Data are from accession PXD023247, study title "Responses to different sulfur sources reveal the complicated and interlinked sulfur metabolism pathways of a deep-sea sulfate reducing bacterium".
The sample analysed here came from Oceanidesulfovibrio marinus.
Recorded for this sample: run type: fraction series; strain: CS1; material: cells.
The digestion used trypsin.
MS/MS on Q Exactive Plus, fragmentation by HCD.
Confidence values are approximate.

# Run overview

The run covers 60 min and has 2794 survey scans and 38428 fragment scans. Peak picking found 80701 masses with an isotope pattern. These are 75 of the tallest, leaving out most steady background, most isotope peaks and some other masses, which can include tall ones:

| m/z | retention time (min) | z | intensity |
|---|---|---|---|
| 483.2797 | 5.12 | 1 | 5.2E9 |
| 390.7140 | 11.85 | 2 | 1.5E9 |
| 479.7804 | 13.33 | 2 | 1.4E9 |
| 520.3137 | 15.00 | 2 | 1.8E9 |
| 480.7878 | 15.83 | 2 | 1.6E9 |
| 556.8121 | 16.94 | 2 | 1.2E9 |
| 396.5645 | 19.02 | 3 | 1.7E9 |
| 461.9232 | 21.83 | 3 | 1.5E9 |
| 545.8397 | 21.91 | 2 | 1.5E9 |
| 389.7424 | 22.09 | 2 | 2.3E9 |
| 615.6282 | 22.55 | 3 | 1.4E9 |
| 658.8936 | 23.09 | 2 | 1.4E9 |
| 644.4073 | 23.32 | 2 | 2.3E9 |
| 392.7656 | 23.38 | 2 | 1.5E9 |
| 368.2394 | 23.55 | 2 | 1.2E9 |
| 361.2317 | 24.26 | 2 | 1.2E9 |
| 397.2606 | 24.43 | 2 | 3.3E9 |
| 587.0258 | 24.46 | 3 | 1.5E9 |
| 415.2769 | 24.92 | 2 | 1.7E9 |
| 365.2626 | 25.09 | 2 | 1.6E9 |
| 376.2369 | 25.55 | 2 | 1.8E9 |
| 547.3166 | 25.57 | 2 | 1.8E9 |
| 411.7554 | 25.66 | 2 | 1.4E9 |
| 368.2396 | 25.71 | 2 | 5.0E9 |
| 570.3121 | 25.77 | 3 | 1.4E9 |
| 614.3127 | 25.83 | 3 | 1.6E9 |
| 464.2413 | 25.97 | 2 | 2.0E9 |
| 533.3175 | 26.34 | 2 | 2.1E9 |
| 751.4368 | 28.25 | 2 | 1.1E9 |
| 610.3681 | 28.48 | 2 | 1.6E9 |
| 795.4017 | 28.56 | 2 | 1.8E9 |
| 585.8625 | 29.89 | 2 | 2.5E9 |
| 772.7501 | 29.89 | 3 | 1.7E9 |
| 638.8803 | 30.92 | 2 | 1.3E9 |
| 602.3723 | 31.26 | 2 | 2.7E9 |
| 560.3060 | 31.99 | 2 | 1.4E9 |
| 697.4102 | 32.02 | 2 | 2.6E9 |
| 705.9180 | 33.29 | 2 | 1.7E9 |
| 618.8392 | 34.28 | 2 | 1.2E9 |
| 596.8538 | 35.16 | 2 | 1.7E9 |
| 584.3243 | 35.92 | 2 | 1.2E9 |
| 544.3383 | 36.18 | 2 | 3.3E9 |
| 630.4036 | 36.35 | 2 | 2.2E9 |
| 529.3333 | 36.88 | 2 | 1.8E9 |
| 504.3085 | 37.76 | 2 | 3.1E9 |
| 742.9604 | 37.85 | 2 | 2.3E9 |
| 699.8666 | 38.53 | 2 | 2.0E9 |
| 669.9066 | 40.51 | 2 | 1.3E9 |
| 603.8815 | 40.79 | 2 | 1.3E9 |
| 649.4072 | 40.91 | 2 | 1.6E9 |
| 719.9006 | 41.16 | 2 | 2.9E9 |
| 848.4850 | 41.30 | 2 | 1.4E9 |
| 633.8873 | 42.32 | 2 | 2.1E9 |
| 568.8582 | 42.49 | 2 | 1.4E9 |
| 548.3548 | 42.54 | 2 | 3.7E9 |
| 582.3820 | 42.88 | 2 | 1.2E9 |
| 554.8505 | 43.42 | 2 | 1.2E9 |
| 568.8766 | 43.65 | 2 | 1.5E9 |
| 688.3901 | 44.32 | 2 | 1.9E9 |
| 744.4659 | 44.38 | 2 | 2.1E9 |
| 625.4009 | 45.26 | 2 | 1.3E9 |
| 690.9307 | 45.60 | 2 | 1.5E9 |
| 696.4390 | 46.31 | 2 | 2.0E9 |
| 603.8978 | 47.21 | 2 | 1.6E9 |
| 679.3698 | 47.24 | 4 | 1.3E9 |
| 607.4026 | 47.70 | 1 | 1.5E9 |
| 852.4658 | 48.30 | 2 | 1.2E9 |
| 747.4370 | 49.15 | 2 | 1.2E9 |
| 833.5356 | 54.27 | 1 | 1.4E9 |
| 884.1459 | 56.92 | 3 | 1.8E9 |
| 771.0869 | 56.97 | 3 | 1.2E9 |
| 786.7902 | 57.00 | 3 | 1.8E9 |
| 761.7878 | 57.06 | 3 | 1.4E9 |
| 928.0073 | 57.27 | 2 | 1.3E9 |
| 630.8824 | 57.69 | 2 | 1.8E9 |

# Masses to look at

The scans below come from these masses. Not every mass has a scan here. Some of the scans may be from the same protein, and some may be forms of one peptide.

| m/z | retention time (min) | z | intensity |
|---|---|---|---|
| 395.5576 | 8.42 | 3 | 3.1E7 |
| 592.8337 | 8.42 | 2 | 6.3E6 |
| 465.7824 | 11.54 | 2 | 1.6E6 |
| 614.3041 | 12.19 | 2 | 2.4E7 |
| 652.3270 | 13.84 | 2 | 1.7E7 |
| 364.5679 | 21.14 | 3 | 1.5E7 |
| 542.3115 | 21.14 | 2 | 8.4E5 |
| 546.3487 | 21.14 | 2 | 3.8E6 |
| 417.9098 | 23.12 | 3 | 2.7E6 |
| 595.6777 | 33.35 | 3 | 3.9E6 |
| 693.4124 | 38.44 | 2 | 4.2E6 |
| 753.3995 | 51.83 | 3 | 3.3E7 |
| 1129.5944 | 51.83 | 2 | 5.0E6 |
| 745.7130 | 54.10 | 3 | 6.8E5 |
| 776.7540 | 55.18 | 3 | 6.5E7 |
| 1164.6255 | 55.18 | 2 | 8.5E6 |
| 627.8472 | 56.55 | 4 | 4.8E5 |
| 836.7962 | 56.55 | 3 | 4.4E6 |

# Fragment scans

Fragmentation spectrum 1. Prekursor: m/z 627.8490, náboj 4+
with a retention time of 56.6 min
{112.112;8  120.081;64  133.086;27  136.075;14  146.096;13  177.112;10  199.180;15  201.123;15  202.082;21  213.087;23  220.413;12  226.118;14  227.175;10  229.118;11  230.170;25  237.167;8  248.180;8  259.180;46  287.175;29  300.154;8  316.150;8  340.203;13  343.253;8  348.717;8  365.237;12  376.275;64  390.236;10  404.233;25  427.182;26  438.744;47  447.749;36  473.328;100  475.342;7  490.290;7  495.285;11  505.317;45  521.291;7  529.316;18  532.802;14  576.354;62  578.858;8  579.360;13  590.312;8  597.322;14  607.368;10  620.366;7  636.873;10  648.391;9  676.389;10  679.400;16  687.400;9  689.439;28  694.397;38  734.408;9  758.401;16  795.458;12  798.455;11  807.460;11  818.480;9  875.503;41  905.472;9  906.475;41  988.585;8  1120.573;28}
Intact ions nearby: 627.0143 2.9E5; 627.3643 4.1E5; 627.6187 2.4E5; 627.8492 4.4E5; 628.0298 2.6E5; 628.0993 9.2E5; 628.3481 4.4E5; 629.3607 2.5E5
Fragment annotation:
Imm-Y: 136.075
cleaved tag: 230.170
y2++: 237.167
ISD internal: 316.150
b1: 343.253
y1: 376.275
PDVD internal: 427.182
y2: 473.328
b3: 607.368
y3: 620.366
b4-H2O: 676.389
b4: 694.397
y4: 734.408
b6: 906.475
b8: 1120.573
Matches:
1. [+229.1629]-LYTSPDVDLIISDINM[+15.9949]PK[+229.1629]	99%
Source protein: Response regulator (DQK91_12890, A0A6P1ZEL6)

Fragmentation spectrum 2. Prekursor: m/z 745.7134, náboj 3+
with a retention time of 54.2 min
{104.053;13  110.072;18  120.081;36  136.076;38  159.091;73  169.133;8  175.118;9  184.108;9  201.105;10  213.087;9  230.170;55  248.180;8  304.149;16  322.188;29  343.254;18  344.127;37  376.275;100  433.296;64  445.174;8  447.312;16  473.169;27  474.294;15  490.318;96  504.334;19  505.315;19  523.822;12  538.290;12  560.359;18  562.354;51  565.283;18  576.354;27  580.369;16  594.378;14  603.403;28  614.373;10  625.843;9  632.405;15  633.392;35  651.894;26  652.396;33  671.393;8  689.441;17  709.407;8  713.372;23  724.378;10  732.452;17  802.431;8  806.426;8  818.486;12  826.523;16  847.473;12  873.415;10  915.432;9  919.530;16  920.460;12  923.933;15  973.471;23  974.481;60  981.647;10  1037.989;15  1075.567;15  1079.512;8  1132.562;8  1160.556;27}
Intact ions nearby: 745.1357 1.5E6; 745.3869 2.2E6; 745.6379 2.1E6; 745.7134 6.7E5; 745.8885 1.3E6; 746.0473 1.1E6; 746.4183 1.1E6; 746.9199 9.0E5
Fragment annotation:
Imm-M: 104.053
Imm-W: 159.091
cleaved tag: 230.170
b1: 343.254
PMD internal: 344.127
y1: 376.275
y2: 433.296
PMDE internal: 473.169
y3: 490.318
y8++: 538.290
y4: 603.403
b4: 614.373
b5: 671.393
y5: 732.452
b6: 802.431
y6: 847.473
b8: 974.481
y8: 1075.567
a9: 1132.562
b9: 1160.556
Matches:
1. [+229.1629]-LVGDGMGDWPMDELGGK[+229.1629]	99%
Source protein: Cofactor-independent phosphoglycerate mutase (DQK91_00455, A0A6M4XB28)

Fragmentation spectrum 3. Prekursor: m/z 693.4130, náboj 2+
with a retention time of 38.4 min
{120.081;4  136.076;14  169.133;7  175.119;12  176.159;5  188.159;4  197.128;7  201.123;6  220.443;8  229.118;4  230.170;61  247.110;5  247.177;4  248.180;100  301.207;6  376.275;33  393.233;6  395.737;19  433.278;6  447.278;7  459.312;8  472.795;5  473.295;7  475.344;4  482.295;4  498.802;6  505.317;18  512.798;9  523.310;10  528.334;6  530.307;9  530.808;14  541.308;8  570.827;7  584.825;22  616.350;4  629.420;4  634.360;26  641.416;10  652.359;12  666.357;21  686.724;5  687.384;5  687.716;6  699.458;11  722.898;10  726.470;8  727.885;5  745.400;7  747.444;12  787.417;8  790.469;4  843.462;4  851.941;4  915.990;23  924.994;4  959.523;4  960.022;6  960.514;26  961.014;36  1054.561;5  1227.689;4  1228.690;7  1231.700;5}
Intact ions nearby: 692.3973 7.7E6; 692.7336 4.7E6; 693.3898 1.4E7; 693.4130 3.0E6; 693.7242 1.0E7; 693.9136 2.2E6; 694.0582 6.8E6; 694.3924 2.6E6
Fragment annotation:
y1: 175.119
cleaved tag: 230.170
b1: 301.207
b4: 528.334
b5: 641.416
y7: 745.400
Matches:
1. [+229.1629]-AGGIIPATAMVR	90%
Source protein: nicotinate-nucleotide diphosphorylase (carboxylating) (nadC, A0ABX6ND01)

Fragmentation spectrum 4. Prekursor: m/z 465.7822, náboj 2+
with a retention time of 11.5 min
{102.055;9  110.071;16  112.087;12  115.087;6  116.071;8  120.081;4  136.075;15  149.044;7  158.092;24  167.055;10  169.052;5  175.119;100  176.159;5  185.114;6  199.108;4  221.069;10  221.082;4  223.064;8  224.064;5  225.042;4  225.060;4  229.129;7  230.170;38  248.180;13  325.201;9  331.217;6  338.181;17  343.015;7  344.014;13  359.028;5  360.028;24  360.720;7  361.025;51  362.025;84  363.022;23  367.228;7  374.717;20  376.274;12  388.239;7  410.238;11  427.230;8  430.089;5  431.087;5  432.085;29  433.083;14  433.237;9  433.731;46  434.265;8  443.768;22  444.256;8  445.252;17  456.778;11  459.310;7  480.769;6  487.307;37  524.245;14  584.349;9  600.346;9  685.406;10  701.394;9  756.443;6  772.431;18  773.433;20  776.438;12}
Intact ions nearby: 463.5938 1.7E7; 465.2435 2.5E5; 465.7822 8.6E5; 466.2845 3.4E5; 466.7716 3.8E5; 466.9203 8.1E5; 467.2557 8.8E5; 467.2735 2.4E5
Fragment annotation:
Imm-R-NH3: 112.087
y1-NH3: 158.092
y1: 175.119
y2-NH3: 229.129
cleaved tag: 230.170
b1: 331.217
b2: 388.239
y4-NH3: 427.230
y4: 444.256
precursor-H2O++: 456.778
a3: 459.310
b3: 487.307
y6: 600.346
b5: 685.406
b6: 756.443
Matches:
1. [+229.1629]-TGVPTAR	95%
Source protein: Phosphoribosylamine--glycine ligase (purD, A0ABX6NHR4)

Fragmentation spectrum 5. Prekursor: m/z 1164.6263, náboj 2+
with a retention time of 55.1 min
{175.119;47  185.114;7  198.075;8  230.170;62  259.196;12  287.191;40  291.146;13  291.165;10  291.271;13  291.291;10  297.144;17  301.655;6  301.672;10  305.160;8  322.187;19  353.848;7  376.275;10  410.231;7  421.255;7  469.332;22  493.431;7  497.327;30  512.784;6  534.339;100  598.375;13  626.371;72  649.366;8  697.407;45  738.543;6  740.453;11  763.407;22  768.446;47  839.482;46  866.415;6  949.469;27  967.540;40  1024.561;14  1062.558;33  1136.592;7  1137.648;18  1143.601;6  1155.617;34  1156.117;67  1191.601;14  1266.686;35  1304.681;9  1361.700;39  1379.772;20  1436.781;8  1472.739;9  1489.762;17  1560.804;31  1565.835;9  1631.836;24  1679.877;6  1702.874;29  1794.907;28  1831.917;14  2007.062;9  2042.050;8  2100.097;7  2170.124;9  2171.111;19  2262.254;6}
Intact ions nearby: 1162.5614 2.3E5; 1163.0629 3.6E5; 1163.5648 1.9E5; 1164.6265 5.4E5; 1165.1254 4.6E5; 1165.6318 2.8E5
Fragment annotation:
y1: 175.119
cleaved tag: 230.170
a1: 259.196
b1: 287.191
y2-NH3: 305.160
y2: 322.187
y3: 421.255
a3: 469.332
b3: 497.327
y4: 534.339
a4: 598.375
b4: 626.371
y5: 649.366
b5: 697.407
a6: 740.453
y6: 763.407
b6: 768.446
b7: 839.482
y8: 949.469
b8: 967.540
b9: 1024.561
y9: 1062.558
b10: 1137.648
precursor-H2O++: 1155.617
precursor-NH3++: 1156.117
y10: 1191.601
b11: 1266.686
y11: 1304.681
y12: 1361.700
b12: 1379.772
b13: 1436.781
y13-NH3: 1472.739
y13: 1489.762
y14: 1560.804
b14: 1565.835
y15: 1631.836
b15: 1679.877
y16: 1702.874
b16: 1794.907
y17: 1831.917
b18: 2007.062
y19: 2042.050
Matches:
1. [+229.1629]-GPIEAAAQGLELGENDLVFR	99%
Source protein: Cofactor-independent phosphoglycerate mutase (DQK91_00455, A0A6M4XB28)

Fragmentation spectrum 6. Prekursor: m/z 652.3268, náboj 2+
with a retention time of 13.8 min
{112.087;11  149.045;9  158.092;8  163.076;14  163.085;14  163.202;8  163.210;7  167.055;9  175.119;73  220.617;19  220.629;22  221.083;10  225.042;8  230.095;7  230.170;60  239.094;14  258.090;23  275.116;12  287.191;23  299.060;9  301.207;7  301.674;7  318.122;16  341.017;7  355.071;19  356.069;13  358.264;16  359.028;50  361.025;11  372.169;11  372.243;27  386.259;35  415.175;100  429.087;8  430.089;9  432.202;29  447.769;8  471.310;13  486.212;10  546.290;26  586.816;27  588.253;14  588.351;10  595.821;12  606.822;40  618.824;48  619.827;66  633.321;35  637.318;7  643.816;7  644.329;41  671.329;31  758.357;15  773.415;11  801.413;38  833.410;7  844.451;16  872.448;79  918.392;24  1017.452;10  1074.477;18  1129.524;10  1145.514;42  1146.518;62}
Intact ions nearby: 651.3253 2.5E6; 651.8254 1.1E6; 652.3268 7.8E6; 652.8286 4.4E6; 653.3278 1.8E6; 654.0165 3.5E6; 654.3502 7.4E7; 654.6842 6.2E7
Fragment annotation:
Imm-R-NH3: 112.087
y1-NH3: 158.092
y1: 175.119
PC[+57.0215]-CO internal: 230.095
cleaved tag: 230.170
PC[+57.0215] internal: 258.090
b1: 287.191
y2-NH3: 318.122
a2: 358.264
b2: 386.259
y3-NH3: 415.175
y3: 432.202
y4-NH3: 486.212
b3: 546.290
b4: 633.321
precursor-NH3++: 643.816
y6: 671.329
y7: 758.357
a6: 773.415
b6: 801.413
a7: 844.451
b7: 872.448
y8: 918.392
y9: 1017.452
b9: 1129.524
Matches:
1. [+229.1629]-GVC[+57.0215]SPAAPC[+57.0215]R	99%
Source protein: P-type Zn(2+) transporter (E8L03_08685, A0ABX6NEG3)

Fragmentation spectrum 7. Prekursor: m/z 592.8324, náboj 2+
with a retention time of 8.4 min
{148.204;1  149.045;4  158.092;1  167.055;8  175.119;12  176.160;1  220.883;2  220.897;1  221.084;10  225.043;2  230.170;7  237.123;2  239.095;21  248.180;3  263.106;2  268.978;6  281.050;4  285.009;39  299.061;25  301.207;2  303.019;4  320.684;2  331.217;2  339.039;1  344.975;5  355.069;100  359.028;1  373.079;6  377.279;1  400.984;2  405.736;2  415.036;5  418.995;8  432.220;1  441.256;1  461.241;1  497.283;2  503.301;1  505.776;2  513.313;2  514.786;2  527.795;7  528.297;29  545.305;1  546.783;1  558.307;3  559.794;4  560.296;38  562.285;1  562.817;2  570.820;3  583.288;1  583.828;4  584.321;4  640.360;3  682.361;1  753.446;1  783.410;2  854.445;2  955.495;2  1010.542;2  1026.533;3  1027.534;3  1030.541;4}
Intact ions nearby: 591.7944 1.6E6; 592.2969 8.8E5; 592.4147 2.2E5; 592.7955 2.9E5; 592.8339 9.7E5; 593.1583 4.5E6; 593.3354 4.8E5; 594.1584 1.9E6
Fragment annotation:
y1-NH3: 158.092
y1: 175.119
cleaved tag: 230.170
b4++: 320.684
b1: 331.217
b6++: 405.736
y4: 432.220
b7++: 441.256
b3: 503.301
b8++: 505.776
y5: 545.305
precursor-H2O++: 583.828
precursor-NH3++: 584.321
b4: 640.360
y6: 682.361
b5: 753.446
y7: 783.410
y8: 854.445
b8: 1010.542
Matches:
1. [+229.1629]-TATHIGAER	90%
Source protein: nicotinate-nucleotide diphosphorylase (carboxylating) (nadC, A0ABX6ND01)

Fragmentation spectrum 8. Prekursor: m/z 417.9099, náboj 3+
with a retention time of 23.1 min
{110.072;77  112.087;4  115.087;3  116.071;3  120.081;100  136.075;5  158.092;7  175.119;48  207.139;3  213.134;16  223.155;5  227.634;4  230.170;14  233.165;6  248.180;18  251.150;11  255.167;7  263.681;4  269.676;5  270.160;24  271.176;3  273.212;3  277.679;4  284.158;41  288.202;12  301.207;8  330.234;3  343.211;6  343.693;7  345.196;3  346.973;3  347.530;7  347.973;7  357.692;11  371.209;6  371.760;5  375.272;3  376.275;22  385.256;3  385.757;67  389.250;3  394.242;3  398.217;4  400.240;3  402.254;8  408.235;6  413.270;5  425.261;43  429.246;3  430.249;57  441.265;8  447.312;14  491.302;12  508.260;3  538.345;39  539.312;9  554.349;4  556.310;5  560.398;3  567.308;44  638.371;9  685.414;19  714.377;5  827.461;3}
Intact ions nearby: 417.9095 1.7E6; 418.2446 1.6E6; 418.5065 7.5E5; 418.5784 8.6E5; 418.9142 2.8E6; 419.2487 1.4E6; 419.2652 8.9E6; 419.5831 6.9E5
Fragment annotation:
Imm-H: 110.072
Imm-R-NH3: 112.087
Imm-F: 120.081
y1-NH3: 158.092
y1: 175.119
y3++: 213.134
LH-CO internal: 223.155
cleaved tag: 230.170
LH internal: 251.150
y4++: 269.676
y2-NH3: 271.176
a1: 273.212
b3++: 284.158
y2: 288.202
b1: 301.207
y5++: 343.211
b4++: 357.692
HFL internal: 398.217
a2: 402.254
y3-NH3: 408.235
y3: 425.261
b2: 430.249
y4: 538.345
b3: 567.308
y5: 685.414
b4: 714.377
b5: 827.461
Matches:
1. [+229.1629]-AEHFLHLR	99%
Source protein: Alpha-D-ribose 1-methylphosphonate 5-triphosphate diphosphatase (E8L03_02955, A0ABX6NDS3)

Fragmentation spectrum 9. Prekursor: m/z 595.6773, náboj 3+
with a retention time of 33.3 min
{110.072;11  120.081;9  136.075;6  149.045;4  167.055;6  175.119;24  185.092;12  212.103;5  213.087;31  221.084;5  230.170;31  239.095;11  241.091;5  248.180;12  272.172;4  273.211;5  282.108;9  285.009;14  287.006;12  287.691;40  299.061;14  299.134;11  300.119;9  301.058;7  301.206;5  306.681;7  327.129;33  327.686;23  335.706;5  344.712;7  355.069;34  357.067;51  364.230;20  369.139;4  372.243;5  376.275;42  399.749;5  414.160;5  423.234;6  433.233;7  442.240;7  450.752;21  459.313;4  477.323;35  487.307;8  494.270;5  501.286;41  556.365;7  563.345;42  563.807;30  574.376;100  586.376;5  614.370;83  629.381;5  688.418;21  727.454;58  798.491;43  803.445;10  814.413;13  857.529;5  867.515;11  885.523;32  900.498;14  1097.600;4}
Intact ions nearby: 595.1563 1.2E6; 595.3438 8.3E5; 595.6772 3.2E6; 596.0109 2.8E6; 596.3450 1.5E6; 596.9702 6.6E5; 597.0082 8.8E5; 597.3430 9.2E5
Fragment annotation:
SP internal: 185.092
NP internal: 212.103
PD internal: 213.087
cleaved tag: 230.170
a1: 273.211
SPD-H2O internal: 282.108
y3++: 287.691
SPD internal: 300.119
b1: 301.206
PDN internal: 327.129
y4-H2O++: 335.706
y4++: 344.712
b2: 372.243
y1: 376.275
SPDN internal: 414.160
y6-NH3++: 442.240
y6++: 450.752
y2-H2O: 459.313
y2: 477.323
y7++: 494.270
b3: 501.286
y3-H2O: 556.365
y3: 574.376
a4: 586.376
b4: 614.370
y4: 688.418
b5: 727.454
b6: 798.491
y5: 803.445
a7: 857.529
b7-H2O: 867.515
b7: 885.523
y6: 900.498
b9: 1097.600
Matches:
1. [+229.1629]-AAEILASPDNPTK[+229.1629]	99%
Source protein: Cofactor-independent phosphoglycerate mutase (DQK91_00455, A0A6M4XB28)

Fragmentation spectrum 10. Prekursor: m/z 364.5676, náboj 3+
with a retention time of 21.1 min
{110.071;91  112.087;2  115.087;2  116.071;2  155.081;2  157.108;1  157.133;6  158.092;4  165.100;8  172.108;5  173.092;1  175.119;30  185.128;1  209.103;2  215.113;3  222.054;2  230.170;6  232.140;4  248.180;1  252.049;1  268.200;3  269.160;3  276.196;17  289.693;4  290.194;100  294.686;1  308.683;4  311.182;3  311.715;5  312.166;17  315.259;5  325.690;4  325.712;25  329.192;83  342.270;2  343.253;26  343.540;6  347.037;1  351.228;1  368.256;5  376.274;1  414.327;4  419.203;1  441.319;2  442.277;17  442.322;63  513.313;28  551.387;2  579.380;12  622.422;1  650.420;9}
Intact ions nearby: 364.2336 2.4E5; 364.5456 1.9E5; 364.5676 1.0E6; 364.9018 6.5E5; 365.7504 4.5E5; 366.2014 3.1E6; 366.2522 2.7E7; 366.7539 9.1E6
Fragment annotation:
Imm-H: 110.071
Imm-R-NH3: 112.087
PG internal: 155.081
y1-H2O: 157.108
AI-CO internal: 157.133
y1-NH3: 158.092
y3++: 165.100
y1: 175.119
AI internal: 185.128
HA internal: 209.103
y2-NH3: 215.113
cleaved tag: 230.170
y2: 232.140
b3++: 290.194
y3-H2O: 311.182
y3-NH3: 312.166
a1: 315.259
y6++: 325.690
b4++: 325.712
y3: 329.192
b1: 343.253
a2: 414.327
y4: 442.277
b2: 442.322
y5: 513.313
a3: 551.387
b3: 579.380
a4: 622.422
b4: 650.420
Matches:
1. [+229.1629]-IVHAIPGR	99%
Source protein: P-type Zn(2+) transporter (E8L03_08685, A0ABX6NEG3)

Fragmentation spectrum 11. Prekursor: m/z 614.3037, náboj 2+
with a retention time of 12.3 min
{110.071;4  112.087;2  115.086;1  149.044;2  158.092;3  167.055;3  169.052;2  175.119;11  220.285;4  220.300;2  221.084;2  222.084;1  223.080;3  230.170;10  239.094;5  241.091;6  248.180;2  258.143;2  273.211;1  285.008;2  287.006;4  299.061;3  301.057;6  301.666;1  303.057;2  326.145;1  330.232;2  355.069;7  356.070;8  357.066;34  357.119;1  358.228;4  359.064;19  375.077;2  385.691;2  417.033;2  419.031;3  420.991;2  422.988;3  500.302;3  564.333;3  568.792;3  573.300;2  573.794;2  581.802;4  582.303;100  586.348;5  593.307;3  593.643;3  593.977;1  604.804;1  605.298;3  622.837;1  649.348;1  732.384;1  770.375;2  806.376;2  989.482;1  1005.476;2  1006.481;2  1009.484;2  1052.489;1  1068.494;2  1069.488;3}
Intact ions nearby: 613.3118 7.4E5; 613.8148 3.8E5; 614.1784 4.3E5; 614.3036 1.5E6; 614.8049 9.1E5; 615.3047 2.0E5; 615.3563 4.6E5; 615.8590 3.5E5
Fragment annotation:
Imm-R-NH3: 112.087
y1-NH3: 158.092
y1: 175.119
cleaved tag: 230.170
a1: 330.232
b1: 358.228
a3: 564.333
precursor-CH4SO++: 582.303
precursor-H2O++: 605.298
b4: 649.348
b5-CH4SO: 732.384
y8-CH4SO: 806.376
Matches:
1. [+229.1629]-QSFGM[+15.9949]AGER	90%
Source protein: Phosphoribosylamine--glycine ligase (purD, A0ABX6NHR4)

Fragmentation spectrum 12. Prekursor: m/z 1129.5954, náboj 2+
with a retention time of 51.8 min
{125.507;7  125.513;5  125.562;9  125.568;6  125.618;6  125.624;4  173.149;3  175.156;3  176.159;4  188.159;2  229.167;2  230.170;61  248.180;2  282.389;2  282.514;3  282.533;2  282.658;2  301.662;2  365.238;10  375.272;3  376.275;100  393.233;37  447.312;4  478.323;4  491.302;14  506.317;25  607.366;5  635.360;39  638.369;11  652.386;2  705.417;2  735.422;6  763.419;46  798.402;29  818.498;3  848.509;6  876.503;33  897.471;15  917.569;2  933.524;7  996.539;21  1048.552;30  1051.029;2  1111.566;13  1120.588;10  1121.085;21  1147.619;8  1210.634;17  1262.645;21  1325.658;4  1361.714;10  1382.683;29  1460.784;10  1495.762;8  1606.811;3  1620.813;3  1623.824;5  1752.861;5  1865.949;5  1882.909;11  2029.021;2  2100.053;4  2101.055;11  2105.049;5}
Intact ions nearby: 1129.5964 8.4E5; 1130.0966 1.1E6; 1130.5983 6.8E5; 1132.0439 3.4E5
Fragment annotation:
cleaved tag: 230.170
a1: 365.238
y1: 376.275
b1: 393.233
a2: 478.323
y2: 491.302
b2: 506.317
a3: 607.366
b3: 635.360
y3: 638.369
a4: 735.422
b4: 763.419
y4: 798.402
a5: 848.509
b5: 876.503
y5: 897.471
b6: 933.524
y6: 996.539
b7: 1048.552
y7: 1111.566
precursor-H2O++: 1120.588
precursor-NH3++: 1121.085
b8: 1147.619
y8: 1210.634
b9: 1262.645
y9: 1325.658
b10: 1361.714
y10: 1382.683
b11: 1460.784
y11: 1495.762
y12-NH3: 1606.811
b12: 1620.813
y12: 1623.824
y13: 1752.861
y14: 1865.949
b14: 1882.909
Matches:
1. [+229.1629]-YLEQIGDVDVVC[+57.0215]FDK[+229.1629]	99%
Source protein: P-type Zn(2+) transporter (E8L03_08685, A0ABX6NEG3)

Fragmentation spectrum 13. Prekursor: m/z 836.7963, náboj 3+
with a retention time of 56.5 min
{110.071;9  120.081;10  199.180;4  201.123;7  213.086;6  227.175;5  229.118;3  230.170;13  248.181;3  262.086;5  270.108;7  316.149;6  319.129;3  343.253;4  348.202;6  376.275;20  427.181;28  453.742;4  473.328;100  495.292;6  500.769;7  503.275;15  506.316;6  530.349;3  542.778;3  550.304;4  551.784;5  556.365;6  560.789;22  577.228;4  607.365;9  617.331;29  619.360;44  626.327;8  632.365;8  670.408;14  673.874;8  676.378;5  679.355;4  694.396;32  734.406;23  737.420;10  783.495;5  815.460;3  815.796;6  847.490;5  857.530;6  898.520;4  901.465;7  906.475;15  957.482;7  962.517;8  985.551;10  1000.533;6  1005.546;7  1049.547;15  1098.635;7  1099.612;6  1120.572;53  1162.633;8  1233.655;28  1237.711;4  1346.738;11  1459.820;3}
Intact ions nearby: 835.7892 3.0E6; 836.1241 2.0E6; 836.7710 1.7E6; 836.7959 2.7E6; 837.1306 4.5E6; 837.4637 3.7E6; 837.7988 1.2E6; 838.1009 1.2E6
Same neutral mass as scan 1, at another charge and at about the same time. Shared peaks include that scan's b1, b3, b4, b6, b8, y1, y2 and y4.
Fragment annotation:
LI-CO internal: 199.180
IS internal: 201.123
PD internal: 213.086
LI internal: 227.175
DL internal: 229.118
cleaved tag: 230.170
NM[+15.9949] internal: 262.086
ISD internal: 316.149
b1: 343.253
y1: 376.275
PDVD internal: 427.181
y2: 473.328
b2: 506.316
y3-CH4SO: 556.365
b3: 607.365
y4-CH4SO: 670.408
b4: 694.396
y4: 734.406
y5-CH4SO: 783.495
precursor-CH4SO+++: 815.460
precursor-CH4SO+++ 13C: 815.796
y5: 847.490
y6-CH4SO: 898.520
b6: 906.475
y6: 962.517
y7-CH4SO: 985.551
b7: 1005.546
y7: 1049.547
y8-CH4SO: 1098.635
b8: 1120.572
y8: 1162.633
b9: 1233.655
b10: 1346.738
b11: 1459.820
Matches:
1. [+229.1629]-LYTSPDVDLIISDINM[+15.9949]PK[+229.1629]	99%
Source protein: Response regulator (DQK91_12890, A0A6P1ZEL6)

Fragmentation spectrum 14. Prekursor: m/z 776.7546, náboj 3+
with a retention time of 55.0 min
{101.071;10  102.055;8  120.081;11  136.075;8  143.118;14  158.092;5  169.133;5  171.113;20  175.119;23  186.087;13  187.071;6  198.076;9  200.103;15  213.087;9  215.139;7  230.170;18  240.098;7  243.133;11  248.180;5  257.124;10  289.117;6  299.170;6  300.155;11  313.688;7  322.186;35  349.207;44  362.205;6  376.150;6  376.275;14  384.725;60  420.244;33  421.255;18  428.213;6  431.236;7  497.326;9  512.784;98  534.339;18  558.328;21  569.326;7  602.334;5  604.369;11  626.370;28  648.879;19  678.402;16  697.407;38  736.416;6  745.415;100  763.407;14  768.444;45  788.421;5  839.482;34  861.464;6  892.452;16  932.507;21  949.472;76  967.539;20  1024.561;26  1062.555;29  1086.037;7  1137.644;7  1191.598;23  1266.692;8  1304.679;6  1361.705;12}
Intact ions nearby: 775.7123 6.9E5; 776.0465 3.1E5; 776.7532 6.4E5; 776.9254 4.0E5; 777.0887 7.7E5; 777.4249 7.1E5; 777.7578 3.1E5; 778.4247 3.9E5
The same neutral mass as scan 5, in a different charge state and at about the same time. Recurring here: scan 5's y3, y4, y6, y8, y9, y10, y11 and y12.
Fragment annotation:
Imm-Q: 101.071
Imm-E: 102.055
Imm-F: 120.081
GL-CO internal: 143.118
y1-NH3: 158.092
GL internal: 171.113
y1: 175.119
QG internal: 186.087
GE internal: 187.071
AQ internal: 200.103
IE-CO internal: 215.139
cleaved tag: 230.170
IE internal: 243.133
AQG internal: 257.124
QGL internal: 299.170
GLE internal: 300.155
y2: 322.186
y3: 421.255
QGLE internal: 428.213
b3: 497.326
y4: 534.339
b4: 626.370
b5: 697.407
y6: 763.407
b6: 768.444
b7: 839.482
y7: 892.452
y8: 949.472
b8: 967.539
b9: 1024.561
y9: 1062.555
b10: 1137.644
y10: 1191.598
b11: 1266.692
y11: 1304.679
y12: 1361.705
Matches:
1. [+229.1629]-GPIEAAAQGLELGENDLVFR	99%
Source protein: Cofactor-independent phosphoglycerate mutase (DQK91_00455, A0A6M4XB28)

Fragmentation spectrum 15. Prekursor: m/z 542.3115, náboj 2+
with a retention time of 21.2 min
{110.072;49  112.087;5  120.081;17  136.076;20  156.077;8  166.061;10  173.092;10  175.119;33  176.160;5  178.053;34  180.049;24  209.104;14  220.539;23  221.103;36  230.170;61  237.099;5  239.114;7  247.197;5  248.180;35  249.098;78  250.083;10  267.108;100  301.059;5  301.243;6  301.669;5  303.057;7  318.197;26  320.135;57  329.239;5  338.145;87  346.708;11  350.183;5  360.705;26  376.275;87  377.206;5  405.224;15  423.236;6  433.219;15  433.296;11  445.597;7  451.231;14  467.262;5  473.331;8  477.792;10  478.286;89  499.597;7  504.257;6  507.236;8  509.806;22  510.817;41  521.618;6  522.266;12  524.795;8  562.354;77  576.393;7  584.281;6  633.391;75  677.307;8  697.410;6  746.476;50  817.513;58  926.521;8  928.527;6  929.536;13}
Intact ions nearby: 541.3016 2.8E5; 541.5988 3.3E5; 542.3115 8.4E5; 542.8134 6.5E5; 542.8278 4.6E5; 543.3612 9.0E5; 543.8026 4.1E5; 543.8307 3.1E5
Fragment annotation:
Imm-H: 110.072
HA internal: 209.104
cleaved tag: 230.170
a2: 239.114
b2-H2O: 249.098
b2: 267.108
b3-H2O: 320.135
b3: 338.145
y1: 376.275
a4: 423.236
b4-H2O: 433.219
b4: 451.231
y6++: 477.792
b5-H2O: 504.257
b5: 522.266
y2: 562.354
y3: 633.391
y4: 746.476
y5: 817.513
Matches:
1. EHALAWK[+229.1629]	99%
Source protein: Phosphoribosylamine--glycine ligase (purD, A0ABX6NHR4)

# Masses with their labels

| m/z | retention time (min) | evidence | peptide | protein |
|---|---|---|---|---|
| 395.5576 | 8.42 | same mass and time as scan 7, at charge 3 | [+229.1629]-TATHIGAER | nadC |
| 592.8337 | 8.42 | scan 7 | [+229.1629]-TATHIGAER | nadC |
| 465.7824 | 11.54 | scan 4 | [+229.1629]-TGVPTAR | purD |
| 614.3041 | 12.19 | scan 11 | [+229.1629]-QSFGM[+15.9949]AGER | purD |
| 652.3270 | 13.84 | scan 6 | [+229.1629]-GVC[+57.0215]SPAAPC[+57.0215]R | P-type Zn(2+) transporter (A0ABX6NEG3) |
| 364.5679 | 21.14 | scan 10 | [+229.1629]-IVHAIPGR | P-type Zn(2+) transporter (A0ABX6NEG3) |
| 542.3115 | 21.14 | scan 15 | EHALAWK[+229.1629] | purD |
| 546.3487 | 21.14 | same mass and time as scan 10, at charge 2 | [+229.1629]-IVHAIPGR | P-type Zn(2+) transporter (A0ABX6NEG3) |
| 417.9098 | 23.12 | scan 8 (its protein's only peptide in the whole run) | [+229.1629]-AEHFLHLR | Alpha-D-ribose 1-methylphosphonate 5-triphosphate diphosphatase (A0ABX6NDS3) (rests on one peptide) |
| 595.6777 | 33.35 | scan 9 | [+229.1629]-AAEILASPDNPTK[+229.1629] | Cofactor-independent phosphoglycerate mutase (A0A6M4XB28) |
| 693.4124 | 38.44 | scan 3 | [+229.1629]-AGGIIPATAMVR | nadC |
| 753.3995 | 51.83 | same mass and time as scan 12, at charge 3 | [+229.1629]-YLEQIGDVDVVC[+57.0215]FDK[+229.1629] | P-type Zn(2+) transporter (A0ABX6NEG3) |
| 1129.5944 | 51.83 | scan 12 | [+229.1629]-YLEQIGDVDVVC[+57.0215]FDK[+229.1629] | P-type Zn(2+) transporter (A0ABX6NEG3) |
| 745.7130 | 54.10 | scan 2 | [+229.1629]-LVGDGMGDWPMDELGGK[+229.1629] | Cofactor-independent phosphoglycerate mutase (A0A6M4XB28) |
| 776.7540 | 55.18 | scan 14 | [+229.1629]-GPIEAAAQGLELGENDLVFR | Cofactor-independent phosphoglycerate mutase (A0A6M4XB28) |
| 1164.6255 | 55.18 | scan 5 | [+229.1629]-GPIEAAAQGLELGENDLVFR | Cofactor-independent phosphoglycerate mutase (A0A6M4XB28) |
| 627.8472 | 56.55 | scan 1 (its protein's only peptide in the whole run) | [+229.1629]-LYTSPDVDLIISDINM[+15.9949]PK[+229.1629] | Response regulator (A0A6P1ZEL6) (rests on one peptide) |
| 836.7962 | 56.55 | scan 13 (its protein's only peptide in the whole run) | [+229.1629]-LYTSPDVDLIISDINM[+15.9949]PK[+229.1629] | Response regulator (A0A6P1ZEL6) (rests on one peptide) |

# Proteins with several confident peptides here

- Scans 2, 5, 9 and 14: 3 peptides of Cofactor-independent phosphoglycerate mutase (DQK91_00455, A0A6M4XB28). These scans cover residues 11-27, 81-100 and 205-217 of its 411 residues.
- Scans 3 and 7: 2 peptides of nicotinate-nucleotide diphosphorylase (carboxylating) (nadC, A0ABX6ND01). These scans cover residues 72-80 and 189-200 of its 297 residues.
- Scans 4, 11 and 15: 3 peptides of Phosphoribosylamine--glycine ligase (purD, A0ABX6NHR4). These scans cover residues 12-18, 113-119 and 173-181 of its 423 residues.
- Scans 6, 10 and 12: 3 peptides of P-type Zn(2+) transporter (E8L03_08685, A0ABX6NEG3). These scans cover residues 11-18, 95-104 and 407-421 of its 730 residues.